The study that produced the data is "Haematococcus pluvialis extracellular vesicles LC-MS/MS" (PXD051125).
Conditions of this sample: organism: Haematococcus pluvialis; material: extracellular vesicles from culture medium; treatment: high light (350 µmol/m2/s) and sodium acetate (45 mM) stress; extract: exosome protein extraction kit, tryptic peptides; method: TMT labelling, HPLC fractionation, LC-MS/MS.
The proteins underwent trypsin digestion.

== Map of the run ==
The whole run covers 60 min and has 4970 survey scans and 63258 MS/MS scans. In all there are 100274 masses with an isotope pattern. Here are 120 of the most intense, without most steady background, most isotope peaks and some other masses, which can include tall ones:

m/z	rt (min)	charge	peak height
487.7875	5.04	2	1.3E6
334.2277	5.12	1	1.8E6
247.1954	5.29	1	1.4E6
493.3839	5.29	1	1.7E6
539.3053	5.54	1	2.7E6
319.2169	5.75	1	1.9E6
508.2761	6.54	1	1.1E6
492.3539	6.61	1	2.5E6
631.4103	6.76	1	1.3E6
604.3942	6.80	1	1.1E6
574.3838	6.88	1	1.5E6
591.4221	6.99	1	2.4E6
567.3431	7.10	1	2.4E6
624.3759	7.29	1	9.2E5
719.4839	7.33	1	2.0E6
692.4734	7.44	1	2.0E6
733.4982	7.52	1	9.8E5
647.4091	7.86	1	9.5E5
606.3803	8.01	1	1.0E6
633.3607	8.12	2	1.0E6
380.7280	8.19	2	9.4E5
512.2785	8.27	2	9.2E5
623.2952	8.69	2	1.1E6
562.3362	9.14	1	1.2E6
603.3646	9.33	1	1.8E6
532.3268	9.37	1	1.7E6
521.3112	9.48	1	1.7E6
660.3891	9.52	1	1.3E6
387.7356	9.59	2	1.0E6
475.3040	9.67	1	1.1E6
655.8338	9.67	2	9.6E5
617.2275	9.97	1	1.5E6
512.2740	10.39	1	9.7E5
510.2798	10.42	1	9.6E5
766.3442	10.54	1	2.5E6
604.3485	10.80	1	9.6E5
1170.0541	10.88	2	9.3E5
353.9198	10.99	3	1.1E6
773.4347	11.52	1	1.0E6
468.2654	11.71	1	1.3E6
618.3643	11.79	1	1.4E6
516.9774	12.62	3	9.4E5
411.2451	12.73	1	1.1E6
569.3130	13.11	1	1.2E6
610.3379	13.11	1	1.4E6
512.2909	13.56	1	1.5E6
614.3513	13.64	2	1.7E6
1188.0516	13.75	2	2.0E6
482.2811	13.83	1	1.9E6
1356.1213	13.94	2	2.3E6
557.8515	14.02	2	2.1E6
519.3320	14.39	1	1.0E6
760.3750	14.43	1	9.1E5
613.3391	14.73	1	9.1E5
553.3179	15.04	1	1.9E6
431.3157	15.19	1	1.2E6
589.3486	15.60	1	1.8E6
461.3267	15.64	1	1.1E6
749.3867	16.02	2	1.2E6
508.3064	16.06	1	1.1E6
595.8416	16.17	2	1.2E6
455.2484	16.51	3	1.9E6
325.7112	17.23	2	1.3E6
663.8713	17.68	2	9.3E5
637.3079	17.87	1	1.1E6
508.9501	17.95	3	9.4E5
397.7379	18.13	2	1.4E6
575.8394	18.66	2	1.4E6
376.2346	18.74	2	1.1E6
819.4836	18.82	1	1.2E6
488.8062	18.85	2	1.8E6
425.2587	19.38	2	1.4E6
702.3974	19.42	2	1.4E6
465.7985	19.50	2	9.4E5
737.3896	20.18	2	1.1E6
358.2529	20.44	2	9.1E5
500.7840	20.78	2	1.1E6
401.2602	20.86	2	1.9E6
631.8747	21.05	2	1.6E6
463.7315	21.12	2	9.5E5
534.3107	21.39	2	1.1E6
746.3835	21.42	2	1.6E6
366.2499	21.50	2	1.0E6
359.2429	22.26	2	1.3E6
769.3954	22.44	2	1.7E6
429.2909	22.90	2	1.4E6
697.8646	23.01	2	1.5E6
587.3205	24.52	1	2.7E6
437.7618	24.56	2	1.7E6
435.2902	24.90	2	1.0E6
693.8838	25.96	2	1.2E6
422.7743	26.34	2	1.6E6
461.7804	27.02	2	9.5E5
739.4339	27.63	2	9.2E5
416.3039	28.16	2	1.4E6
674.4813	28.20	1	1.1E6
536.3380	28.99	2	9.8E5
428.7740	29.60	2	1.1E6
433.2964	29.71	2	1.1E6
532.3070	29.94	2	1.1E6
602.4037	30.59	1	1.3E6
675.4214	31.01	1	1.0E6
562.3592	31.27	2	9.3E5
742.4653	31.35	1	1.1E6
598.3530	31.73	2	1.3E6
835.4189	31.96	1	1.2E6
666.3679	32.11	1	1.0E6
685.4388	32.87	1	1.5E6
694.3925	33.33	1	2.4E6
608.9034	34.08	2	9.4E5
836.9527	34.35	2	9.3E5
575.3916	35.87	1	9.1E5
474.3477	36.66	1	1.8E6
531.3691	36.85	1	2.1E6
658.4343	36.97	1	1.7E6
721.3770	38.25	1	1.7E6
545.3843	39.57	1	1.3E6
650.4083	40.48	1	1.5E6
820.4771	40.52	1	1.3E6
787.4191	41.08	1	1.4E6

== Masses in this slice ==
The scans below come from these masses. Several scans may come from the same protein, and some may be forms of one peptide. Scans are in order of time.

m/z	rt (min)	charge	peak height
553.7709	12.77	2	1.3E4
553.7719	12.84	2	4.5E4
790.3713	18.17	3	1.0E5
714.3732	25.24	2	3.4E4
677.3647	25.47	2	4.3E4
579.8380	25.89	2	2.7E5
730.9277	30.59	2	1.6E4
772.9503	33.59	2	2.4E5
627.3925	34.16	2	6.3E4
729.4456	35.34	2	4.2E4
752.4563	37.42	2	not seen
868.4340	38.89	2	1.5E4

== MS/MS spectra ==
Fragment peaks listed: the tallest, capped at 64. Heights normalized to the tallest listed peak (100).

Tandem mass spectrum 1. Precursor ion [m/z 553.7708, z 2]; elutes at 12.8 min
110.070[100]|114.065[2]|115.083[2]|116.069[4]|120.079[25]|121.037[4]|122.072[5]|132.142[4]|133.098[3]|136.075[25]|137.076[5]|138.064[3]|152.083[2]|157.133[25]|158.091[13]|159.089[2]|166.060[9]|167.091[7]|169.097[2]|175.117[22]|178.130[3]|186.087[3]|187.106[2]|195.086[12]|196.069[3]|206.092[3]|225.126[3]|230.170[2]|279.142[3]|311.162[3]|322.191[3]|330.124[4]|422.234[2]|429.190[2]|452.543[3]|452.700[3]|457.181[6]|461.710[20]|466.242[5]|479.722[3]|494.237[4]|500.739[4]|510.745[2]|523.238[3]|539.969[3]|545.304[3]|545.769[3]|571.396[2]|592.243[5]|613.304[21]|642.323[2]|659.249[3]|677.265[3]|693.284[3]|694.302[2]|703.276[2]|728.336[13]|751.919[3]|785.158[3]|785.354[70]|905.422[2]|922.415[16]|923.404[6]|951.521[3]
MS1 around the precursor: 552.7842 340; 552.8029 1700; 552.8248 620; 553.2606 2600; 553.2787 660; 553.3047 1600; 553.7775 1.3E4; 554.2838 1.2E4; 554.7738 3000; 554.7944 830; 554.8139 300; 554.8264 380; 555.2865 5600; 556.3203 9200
ID: AIHGDFYGAR - 99%
Peak labels: 110.070 is imm(H), 120.079 is imm(F), 136.075 is imm(Y), 157.133 is a2, 158.091 is y1-NH3, 167.091 is internal HG-CO, 175.117 is y1, 195.086 is internal HG, 322.191 is b3, 452.700 is y8-H2O(2+), 457.181 is internal HGDF, 461.710 is y8(2+), 466.242 is y4, 494.237 is b5, 613.304 is y5, 728.336 is y6, 785.354 is y7, 922.415 is y8

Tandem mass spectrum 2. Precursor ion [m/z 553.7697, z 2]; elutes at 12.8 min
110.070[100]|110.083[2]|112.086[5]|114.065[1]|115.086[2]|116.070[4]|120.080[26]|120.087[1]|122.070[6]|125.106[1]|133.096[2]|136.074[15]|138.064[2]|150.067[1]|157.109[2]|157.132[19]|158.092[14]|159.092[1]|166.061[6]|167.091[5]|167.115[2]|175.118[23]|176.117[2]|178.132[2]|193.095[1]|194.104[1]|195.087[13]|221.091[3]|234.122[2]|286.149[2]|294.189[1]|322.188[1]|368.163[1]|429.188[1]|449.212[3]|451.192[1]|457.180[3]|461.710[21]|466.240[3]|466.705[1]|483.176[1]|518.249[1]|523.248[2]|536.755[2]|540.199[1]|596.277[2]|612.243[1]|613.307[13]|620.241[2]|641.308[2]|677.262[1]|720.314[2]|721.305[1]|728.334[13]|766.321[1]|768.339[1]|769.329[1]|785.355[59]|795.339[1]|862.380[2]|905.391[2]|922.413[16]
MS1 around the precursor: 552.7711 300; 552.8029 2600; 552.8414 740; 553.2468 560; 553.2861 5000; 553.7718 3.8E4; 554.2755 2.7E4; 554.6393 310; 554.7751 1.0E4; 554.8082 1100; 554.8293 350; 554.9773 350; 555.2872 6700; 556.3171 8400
Same precursor as scan 1 and at about the same time. Shared peaks include that scan's b3, y1, y4, y5, y6, y7, y8 and y8(2+).
ID: AIHGDFYGAR - 99%
Peak labels: 110.070 is imm(H), 112.086 is imm(R-NH3), 120.080 is imm(F), 136.074 is imm(Y), 157.109 is y1-H2O, 157.132 is a2, 158.092 is y1-NH3, 167.091 is internal HG-CO, 167.115 is b2-H2O, 175.118 is y1, 193.095 is internal YG-CO, 195.087 is internal HG, 221.091 is internal YG, 286.149 is y3-NH3, 294.189 is a3, 322.188 is b3, 449.212 is y4-NH3, 457.180 is internal HGDF, 461.710 is y8(2+), 466.240 is y4, 518.249 is y9(2+), 596.277 is y5-NH3, 613.307 is y5, 641.308 is b6, 728.334 is y6, 785.355 is y7, 905.391 is y8-NH3, 922.413 is y8

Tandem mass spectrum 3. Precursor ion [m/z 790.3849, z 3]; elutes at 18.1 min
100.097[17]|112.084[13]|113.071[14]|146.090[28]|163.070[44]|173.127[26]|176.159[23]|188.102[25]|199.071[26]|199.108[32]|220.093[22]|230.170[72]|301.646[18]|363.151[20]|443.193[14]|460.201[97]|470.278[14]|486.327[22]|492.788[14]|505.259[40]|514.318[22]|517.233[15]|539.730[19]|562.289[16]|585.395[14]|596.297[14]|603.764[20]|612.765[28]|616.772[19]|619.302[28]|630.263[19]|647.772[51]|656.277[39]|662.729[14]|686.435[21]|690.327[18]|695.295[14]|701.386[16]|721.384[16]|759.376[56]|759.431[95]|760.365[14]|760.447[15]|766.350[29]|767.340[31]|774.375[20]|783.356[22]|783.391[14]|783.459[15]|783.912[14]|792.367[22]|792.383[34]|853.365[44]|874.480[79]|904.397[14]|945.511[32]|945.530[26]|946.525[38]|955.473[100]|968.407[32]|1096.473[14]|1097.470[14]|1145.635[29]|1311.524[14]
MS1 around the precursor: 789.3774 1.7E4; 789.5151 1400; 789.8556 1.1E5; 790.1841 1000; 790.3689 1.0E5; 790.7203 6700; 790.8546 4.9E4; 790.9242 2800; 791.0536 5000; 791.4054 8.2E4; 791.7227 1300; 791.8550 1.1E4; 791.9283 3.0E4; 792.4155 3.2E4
ID: [TMT6plex]-M[Oxidation]QGGM[Oxidation]SDQQSLAGK[TMT6plex]PEASG - 99%
Peak labels: 163.070 is y2, 230.170 is whole tag, 363.151 is y4, 460.201 is y5, 505.259 is b2, 562.289 is b3, 619.302 is b4, 701.386 is y12(2+), 766.350 is b5, 853.365 is b6, 874.480 is y7, 904.397 is b7-CH4SO, 945.511 is y8, 955.473 is b14(2+), 968.407 is b7, 1096.473 is b8, 1097.470 is b8 isotope, 1145.635 is y10

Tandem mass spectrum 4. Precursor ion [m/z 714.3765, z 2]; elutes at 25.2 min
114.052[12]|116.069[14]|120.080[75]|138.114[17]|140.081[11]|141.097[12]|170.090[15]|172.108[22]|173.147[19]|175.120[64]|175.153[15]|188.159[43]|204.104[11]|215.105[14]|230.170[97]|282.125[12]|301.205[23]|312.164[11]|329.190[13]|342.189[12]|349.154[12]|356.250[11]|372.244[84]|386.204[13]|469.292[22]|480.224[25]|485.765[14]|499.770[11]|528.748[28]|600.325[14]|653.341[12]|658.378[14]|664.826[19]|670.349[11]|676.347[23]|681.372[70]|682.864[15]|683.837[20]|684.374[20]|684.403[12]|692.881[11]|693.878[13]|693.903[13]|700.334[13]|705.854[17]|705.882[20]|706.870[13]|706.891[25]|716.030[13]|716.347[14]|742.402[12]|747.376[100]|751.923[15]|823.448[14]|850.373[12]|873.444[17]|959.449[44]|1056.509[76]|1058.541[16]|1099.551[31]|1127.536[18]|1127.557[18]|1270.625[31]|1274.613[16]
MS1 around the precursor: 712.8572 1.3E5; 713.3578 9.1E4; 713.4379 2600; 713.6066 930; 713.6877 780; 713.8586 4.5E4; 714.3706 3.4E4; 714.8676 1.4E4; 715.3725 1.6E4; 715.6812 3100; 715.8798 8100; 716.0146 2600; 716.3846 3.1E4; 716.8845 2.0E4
ID: [TMT6plex]-AAPPDAAFEPGR - 99%
Peak labels: 120.080 is imm(F), 175.120 is y1, 230.170 is whole tag, 301.205 is b1, 312.164 is y3-NH3, 329.190 is y3, 372.244 is b2, 469.292 is b3, 480.224 is y9(2+), 528.748 is y10(2+), 676.347 is y6, 681.372 is b5, 705.854 is p-NH3(2+), 747.376 is y7, 823.448 is b7, 959.449 is y9, 1056.509 is y10, 1099.551 is b9, 1127.557 is y11

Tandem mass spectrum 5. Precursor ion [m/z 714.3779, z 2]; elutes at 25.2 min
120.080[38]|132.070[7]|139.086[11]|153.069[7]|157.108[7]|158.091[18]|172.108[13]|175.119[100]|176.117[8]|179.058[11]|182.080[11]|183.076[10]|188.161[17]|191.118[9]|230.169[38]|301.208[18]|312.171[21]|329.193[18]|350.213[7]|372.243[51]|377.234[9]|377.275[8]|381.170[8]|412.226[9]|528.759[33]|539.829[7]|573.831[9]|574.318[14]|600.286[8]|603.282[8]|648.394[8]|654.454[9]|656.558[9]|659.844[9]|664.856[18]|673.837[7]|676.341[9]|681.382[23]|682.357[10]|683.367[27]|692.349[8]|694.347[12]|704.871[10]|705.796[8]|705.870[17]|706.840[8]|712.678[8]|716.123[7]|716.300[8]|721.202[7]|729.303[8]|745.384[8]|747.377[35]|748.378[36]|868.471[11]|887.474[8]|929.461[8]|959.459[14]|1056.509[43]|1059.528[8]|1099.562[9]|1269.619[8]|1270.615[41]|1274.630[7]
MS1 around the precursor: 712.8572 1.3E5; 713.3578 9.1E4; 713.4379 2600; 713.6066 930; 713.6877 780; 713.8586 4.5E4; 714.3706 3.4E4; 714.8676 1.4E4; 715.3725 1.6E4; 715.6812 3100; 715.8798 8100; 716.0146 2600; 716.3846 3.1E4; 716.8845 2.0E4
The same precursor as scan 4 and at about the same time. The peaks in common include that scan's b9, y1, y3, y6, y7, y9, y10 and y10(2+).
ID: [TMT6plex]-AAPPDAAFEPGR - 99%
Peak labels: 120.080 is imm(F), 157.108 is y1-H2O, 158.091 is y1-NH3, 175.119 is y1, 230.169 is whole tag, 301.208 is b1, 329.193 is y3, 372.243 is b2, 528.759 is y10(2+), 676.341 is y6, 681.382 is b5, 705.870 is p-NH3(2+), 747.377 is y7, 959.459 is y9, 1056.509 is y10, 1099.562 is b9

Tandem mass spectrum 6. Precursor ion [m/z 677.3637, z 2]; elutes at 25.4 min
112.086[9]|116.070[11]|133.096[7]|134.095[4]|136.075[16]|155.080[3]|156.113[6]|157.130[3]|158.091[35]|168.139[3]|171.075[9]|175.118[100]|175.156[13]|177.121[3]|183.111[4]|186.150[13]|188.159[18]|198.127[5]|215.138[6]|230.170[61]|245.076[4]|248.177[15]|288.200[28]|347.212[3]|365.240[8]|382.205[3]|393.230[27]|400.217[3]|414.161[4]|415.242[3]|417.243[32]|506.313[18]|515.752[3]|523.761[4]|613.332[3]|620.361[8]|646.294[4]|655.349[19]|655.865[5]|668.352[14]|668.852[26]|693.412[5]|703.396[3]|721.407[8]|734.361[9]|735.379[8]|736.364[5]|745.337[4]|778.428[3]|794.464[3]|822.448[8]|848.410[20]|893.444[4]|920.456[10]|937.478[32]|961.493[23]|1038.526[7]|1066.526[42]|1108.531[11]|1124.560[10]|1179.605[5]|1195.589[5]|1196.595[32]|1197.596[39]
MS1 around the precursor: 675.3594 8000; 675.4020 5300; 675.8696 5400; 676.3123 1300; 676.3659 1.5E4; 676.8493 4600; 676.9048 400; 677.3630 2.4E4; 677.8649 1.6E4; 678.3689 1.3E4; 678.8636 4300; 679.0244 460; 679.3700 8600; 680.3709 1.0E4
ID: [TMT6plex]-YINTTDEIR - 99%
Peak labels: 112.086 is imm(R-NH3), 136.075 is imm(Y), 158.091 is y1-NH3, 175.118 is y1, 230.170 is whole tag, 245.076 is internal DE, 288.200 is y2, 365.240 is a1, 393.230 is b1, 400.217 is y3-NH3, 417.243 is y3, 506.313 is b2, 620.361 is b3, 668.352 is p-H2O(2+), 668.852 is p-NH3(2+), 693.412 is a4, 703.396 is b4-H2O, 721.407 is b4, 734.361 is y6, 822.448 is b5, 848.410 is y7, 920.456 is b6-NH3, 937.478 is b6, 961.493 is y8, 1038.526 is a7, 1066.526 is b7, 1179.605 is b8

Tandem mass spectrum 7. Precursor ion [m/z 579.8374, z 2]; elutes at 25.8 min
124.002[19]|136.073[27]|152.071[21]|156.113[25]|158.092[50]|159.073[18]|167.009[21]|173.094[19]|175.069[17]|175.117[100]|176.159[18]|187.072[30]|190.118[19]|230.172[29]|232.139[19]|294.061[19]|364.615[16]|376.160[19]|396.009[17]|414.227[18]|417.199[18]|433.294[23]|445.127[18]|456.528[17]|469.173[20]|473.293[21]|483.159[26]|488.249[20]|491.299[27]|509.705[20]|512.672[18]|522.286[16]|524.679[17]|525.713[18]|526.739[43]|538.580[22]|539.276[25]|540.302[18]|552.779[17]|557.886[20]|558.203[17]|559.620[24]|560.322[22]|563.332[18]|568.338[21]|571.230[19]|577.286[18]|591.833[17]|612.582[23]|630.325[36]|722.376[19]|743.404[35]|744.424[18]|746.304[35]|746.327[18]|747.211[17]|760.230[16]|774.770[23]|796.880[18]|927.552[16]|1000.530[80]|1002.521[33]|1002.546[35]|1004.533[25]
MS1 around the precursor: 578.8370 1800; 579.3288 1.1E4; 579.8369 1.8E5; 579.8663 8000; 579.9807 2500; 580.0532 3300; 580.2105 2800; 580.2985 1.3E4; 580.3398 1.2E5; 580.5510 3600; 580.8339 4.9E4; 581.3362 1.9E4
ID: [TMT6plex]-DEGVILAGR - 95%
Peak labels: 158.092 is y1-NH3, 175.117 is y1, 232.139 is y2, 630.325 is b4, 743.404 is b5

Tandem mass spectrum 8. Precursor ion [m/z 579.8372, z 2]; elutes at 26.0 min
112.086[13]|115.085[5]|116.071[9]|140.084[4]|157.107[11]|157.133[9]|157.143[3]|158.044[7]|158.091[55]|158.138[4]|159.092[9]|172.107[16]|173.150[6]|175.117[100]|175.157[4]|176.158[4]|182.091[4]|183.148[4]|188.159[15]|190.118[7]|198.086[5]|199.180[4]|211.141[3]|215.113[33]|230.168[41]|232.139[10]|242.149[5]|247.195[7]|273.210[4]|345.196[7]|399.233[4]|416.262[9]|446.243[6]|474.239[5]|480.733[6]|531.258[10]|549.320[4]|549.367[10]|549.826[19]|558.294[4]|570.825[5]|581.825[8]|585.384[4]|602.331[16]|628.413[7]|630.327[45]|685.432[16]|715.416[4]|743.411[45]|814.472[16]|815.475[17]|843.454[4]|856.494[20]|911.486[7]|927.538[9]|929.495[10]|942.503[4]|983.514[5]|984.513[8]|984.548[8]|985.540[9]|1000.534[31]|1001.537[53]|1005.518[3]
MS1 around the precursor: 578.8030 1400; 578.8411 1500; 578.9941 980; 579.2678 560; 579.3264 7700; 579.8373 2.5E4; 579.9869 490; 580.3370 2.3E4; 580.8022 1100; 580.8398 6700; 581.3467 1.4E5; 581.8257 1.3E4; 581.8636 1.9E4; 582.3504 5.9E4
Same precursor as scan 7 and at about the same time. The peaks in common include that scan's b4, b5, y1 and y2.
ID: [TMT6plex]-DEGVILAGR - 99%
Peak labels: 112.086 is imm(R-NH3), 157.107 is y1-H2O, 158.091 is y1-NH3, 159.092 is y1-NH3 isotope, 175.117 is y1, 215.113 is y2-NH3, 230.168 is whole tag, 232.139 is y2, 242.149 is internal LAG, 345.196 is b1, 399.233 is y4-NH3, 416.262 is y4, 446.243 is a2, 474.239 is b2, 531.258 is b3, 570.825 is p-H2O(2+), 602.331 is a4, 628.413 is y6, 630.327 is b4, 685.432 is y7, 715.416 is a5, 743.411 is b5, 814.472 is y8, 856.494 is b6, 927.538 is b7, 984.548 is b8

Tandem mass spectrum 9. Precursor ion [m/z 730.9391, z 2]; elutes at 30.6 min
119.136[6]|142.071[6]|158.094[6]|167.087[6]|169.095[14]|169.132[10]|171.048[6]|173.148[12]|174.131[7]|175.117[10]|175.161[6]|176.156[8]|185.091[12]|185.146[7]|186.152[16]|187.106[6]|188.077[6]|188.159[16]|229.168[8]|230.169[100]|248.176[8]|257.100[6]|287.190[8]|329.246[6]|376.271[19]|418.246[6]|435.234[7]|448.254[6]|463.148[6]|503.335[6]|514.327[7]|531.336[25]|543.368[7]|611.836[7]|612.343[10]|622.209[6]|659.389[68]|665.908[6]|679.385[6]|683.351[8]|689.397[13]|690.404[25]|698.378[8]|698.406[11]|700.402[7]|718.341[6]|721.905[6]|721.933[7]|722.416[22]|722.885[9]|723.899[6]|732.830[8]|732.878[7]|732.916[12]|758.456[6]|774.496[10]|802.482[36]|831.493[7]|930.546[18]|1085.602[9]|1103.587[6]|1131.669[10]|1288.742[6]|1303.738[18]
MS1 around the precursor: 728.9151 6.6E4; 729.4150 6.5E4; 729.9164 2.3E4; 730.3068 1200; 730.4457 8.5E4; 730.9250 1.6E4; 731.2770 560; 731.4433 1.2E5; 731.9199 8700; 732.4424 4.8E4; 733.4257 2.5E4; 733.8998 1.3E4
ID: [TMT6plex]-TSITGLPADK[TMT6plex] - 45%; something else - 55%
Peak labels: 230.169 is whole tag, 376.271 is y1, 418.246 is b2, 503.335 is a3, 531.336 is b3, 659.389 is y4, 689.397 is b5, 721.933 is p-H2O(2+), 722.416 is p-NH3(2+), 802.482 is b6, 930.546 is y7, 1085.602 is b9

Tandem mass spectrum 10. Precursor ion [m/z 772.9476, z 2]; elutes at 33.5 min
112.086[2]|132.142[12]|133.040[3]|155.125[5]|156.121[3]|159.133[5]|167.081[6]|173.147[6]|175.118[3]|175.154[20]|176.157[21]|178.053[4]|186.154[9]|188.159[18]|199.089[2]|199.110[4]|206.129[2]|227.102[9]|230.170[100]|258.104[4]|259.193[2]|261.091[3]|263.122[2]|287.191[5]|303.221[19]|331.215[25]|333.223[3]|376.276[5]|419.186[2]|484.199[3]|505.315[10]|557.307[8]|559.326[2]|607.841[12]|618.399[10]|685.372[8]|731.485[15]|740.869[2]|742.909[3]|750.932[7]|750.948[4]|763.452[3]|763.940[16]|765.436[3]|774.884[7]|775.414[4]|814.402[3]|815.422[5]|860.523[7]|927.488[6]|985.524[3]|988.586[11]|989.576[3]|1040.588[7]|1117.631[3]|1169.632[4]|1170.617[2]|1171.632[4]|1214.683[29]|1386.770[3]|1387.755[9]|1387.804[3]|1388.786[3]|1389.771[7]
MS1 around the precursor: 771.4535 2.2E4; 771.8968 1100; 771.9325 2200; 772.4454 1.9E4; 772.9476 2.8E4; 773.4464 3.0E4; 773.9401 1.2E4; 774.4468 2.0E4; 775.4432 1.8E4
ID: [TMT6plex]-TPEQELLEK[TMT6plex] - 99%
Peak labels: 230.170 is whole tag, 303.221 is a1, 331.215 is b1, 376.276 is y1, 484.199 is internal PEQE, 505.315 is y2, 557.307 is b3, 559.326 is y7(2+), 607.841 is y8(2+), 618.399 is y3, 685.372 is b4, 731.485 is y4, 763.940 is p-H2O(2+), 814.402 is b5, 860.523 is y5, 927.488 is b6, 988.586 is y6, 1040.588 is b7, 1117.631 is y7, 1169.632 is b8, 1214.683 is y8

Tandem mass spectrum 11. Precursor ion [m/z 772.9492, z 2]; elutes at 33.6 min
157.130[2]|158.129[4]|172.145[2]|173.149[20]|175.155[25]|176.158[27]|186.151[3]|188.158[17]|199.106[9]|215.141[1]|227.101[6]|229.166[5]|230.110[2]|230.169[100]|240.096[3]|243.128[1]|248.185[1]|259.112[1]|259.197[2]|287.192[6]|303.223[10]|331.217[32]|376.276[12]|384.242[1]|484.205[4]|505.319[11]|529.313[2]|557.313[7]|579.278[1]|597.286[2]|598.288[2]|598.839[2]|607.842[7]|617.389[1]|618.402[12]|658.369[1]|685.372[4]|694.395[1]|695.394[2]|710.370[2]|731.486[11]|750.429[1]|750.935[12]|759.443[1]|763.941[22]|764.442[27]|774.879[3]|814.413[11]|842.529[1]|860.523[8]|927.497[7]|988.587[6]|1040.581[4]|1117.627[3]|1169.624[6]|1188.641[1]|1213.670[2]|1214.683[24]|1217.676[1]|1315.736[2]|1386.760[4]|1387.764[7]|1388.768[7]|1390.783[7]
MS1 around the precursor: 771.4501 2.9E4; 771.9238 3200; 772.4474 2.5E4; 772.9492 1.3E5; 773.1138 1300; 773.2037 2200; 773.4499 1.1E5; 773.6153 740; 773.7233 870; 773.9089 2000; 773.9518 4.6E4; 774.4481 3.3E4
The same precursor as scan 10 and at about the same time. The peaks in common include scan 10's y2, y3, y4, y5, y6, y7, y8 and y8(2+).
ID: [TMT6plex]-TPEQELLEK[TMT6plex] - 99%
Peak labels: 199.106 is internal PE-CO, 227.101 is internal PE, 230.169 is whole tag, 303.223 is a1, 331.217 is b1, 376.276 is y1, 484.205 is internal PEQE, 505.319 is y2, 529.313 is a3, 557.313 is b3, 597.286 is internal PEQEL, 598.839 is y8-H2O(2+), 607.842 is y8(2+), 618.402 is y3, 685.372 is b4, 710.370 is internal PEQELL, 731.486 is y4, 763.941 is p-H2O(2+), 764.442 is p-NH3(2+), 814.413 is b5, 860.523 is y5, 927.497 is b6, 988.587 is y6, 1040.581 is b7, 1117.627 is y7, 1169.624 is b8, 1214.683 is y8

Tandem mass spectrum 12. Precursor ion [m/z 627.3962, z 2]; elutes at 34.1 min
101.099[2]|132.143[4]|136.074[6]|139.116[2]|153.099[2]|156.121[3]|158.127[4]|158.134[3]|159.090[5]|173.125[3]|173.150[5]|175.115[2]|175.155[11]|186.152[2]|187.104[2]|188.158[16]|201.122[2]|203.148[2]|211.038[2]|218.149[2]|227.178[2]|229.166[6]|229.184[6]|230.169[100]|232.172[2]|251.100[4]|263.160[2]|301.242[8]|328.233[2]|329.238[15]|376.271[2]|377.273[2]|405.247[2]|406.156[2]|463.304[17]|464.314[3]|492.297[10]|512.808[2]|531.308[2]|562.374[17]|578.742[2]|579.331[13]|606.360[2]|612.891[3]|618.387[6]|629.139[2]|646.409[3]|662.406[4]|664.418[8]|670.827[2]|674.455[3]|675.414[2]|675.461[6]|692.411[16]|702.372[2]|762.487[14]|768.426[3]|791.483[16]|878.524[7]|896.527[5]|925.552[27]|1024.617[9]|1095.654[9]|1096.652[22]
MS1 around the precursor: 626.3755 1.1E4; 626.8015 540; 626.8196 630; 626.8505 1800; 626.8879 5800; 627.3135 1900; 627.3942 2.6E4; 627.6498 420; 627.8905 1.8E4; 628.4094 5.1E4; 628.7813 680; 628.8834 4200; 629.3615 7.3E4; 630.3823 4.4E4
ID: [TMT6plex]-VYSIVSK[TMT6plex] - 99%
Peak labels: 136.074 is imm(Y), 230.169 is whole tag, 301.242 is a1, 329.238 is b1, 376.271 is y1, 463.304 is y2, 464.314 is a2, 492.297 is b2, 562.374 is y3, 579.331 is b3, 618.387 is p-H2O(2+), 664.418 is a4, 675.461 is y4, 692.411 is b4, 762.487 is y5, 791.483 is b5, 878.524 is b6, 925.552 is y6

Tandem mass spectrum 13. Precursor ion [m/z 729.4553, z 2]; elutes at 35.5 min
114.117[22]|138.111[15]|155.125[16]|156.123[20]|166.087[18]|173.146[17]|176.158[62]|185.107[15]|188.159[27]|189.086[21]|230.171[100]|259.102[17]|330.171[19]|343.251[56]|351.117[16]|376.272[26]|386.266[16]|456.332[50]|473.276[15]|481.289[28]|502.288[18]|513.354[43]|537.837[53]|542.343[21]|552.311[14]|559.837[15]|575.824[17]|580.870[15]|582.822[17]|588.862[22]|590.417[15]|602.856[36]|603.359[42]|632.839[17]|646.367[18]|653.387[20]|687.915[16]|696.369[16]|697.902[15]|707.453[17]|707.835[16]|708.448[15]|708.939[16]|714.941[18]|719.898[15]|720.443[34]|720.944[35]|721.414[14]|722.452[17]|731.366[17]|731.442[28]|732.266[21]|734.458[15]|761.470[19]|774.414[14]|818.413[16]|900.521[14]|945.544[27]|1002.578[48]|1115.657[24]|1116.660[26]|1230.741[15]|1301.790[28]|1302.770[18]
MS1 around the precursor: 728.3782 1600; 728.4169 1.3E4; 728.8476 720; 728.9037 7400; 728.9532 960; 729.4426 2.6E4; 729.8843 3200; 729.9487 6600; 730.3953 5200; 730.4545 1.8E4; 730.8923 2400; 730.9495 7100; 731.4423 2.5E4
ID: [TMT6plex]-LLGPNGSTLK[TMT6plex] - 80%; something else - 20%
Peak labels: 259.102 is internal NGS, 343.251 is b1, 376.272 is y1, 456.332 is b2, 473.276 is y7(2+), 513.354 is b3, 720.443 is p-H2O(2+), 720.944 is p-NH3(2+), 734.458 is y5, 945.544 is y7, 1002.578 is y8, 1115.657 is y9, 1116.660 is y9 isotope

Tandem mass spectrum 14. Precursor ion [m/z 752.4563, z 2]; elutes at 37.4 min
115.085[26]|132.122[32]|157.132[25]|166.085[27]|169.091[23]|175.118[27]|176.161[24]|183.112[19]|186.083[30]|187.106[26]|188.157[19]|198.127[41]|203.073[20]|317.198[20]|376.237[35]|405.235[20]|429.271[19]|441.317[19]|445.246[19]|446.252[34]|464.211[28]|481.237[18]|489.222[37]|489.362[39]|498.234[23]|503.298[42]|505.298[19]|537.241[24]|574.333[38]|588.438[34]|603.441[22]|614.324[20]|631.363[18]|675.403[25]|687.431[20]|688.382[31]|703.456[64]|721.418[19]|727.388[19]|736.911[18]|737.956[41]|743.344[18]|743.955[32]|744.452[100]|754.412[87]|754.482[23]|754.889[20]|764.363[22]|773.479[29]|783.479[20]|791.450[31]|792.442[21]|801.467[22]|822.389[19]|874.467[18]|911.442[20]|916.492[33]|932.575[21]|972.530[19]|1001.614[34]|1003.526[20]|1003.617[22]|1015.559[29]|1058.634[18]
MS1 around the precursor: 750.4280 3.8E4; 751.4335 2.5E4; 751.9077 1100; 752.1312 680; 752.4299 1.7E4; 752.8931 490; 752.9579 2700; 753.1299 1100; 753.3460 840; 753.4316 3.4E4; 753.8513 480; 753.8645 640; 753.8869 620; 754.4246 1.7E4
ID: [TMT6plex]-SSVANIDVLK[TMT6plex] - 99%
Peak labels: 317.198 is b1, 376.237 is a2, 489.362 is y2, 503.298 is b3, 574.333 is b4, 588.438 is y3, 688.382 is b5, 703.456 is y4, 743.955 is p-NH3(2+), 801.467 is b6, 916.492 is b7, 1001.614 is y7, 1015.559 is b8

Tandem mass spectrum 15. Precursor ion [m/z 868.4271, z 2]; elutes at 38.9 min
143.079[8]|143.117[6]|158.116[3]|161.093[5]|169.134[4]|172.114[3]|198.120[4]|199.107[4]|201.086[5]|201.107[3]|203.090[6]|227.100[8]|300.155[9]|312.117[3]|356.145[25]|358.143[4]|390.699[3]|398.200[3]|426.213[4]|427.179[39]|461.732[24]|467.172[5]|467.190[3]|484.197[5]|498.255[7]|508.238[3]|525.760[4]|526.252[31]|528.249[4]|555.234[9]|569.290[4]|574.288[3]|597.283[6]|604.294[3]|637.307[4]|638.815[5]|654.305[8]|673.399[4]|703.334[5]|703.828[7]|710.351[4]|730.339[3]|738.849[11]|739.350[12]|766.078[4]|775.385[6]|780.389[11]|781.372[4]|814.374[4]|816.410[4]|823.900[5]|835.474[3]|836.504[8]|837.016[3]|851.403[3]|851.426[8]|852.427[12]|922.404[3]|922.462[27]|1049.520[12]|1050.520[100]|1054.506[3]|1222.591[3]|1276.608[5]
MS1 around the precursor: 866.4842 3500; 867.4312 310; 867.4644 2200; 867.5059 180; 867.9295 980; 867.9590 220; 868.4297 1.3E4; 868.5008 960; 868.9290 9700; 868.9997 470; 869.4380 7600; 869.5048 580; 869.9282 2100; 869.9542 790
ID: [TMT6plex]-SMFGGAAAQPEEAVAA - 90%
Peak labels: 161.093 is y2, 300.155 is internal EAV, 356.145 is internal PEE, 427.179 is internal PEEA, 526.252 is internal PEEAV, 597.283 is internal PEEAVA, 780.389 is b6, 851.426 is b7, 922.462 is b8, 1050.520 is b9, 1276.608 is b11

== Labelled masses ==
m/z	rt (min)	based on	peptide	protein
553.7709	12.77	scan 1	AIHGDFYGAR	eIF3 p110 (A0A699YJJ8)
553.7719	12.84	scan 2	AIHGDFYGAR	eIF3 p110 (A0A699YJJ8)
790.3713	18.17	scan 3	[TMT6plex]-M[Oxidation]QGGM[Oxidation]SDQQSLAGK[TMT6plex]PEASG	GLB1
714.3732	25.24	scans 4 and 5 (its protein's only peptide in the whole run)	[TMT6plex]-AAPPDAAFEPGR	Menaquinone biosynthesis methyltransferase ubiE-like protein (A0A699Z3H2) (rests on one peptide)
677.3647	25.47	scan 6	[TMT6plex]-YINTTDEIR	Large ribosomal subunit protein uL4c (A0A699Z8M5)
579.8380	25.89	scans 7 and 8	[TMT6plex]-DEGVILAGR	Large ribosomal subunit protein uL4c (A0A699Z8M5)
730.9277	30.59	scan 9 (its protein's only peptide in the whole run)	[TMT6plex]-TSITGLPADK[TMT6plex] (only a guess)	Uncharacterized protein (A0A699ZTH5), if the peptide is right (rests on one peptide)
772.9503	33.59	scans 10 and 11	[TMT6plex]-TPEQELLEK[TMT6plex]	eIF3 p110 (A0A699YJJ8)
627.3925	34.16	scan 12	[TMT6plex]-VYSIVSK[TMT6plex]	eIF3 p110 (A0A699YJJ8)
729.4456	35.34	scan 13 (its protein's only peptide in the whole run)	[TMT6plex]-LLGPNGSTLK[TMT6plex] (uncertain)	KRR-R motif-containing protein 1 (A0A699Y882), if the peptide is right (rests on one peptide)
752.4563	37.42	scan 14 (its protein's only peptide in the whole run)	[TMT6plex]-SSVANIDVLK[TMT6plex]	Cilia- and flagella-associated protein 58 central coiled coil domain-containing protein (A0A699ZEF7) (rests on one peptide)
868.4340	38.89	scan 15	[TMT6plex]-SMFGGAAAQPEEAVAA	Large ribosomal subunit protein uL4c (A0A699Z8M5)

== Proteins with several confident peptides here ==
- Scans 1, 2, 10, 11 and 12: 3 peptides of eIF3 p110 (HaLaN_05563, A0A699YJJ8, Haematococcus lacustris). These scans cover residues 273-282, 355-363 and 510-516 of its 587 residues.
- Scans 6, 7, 8 and 15: 3 peptides of Large ribosomal subunit protein uL4c (HaLaN_15888, A0A699Z8M5, Haematococcus lacustris). These scans cover residues 216-224, 230-238 and 260-275 of its 275 residues.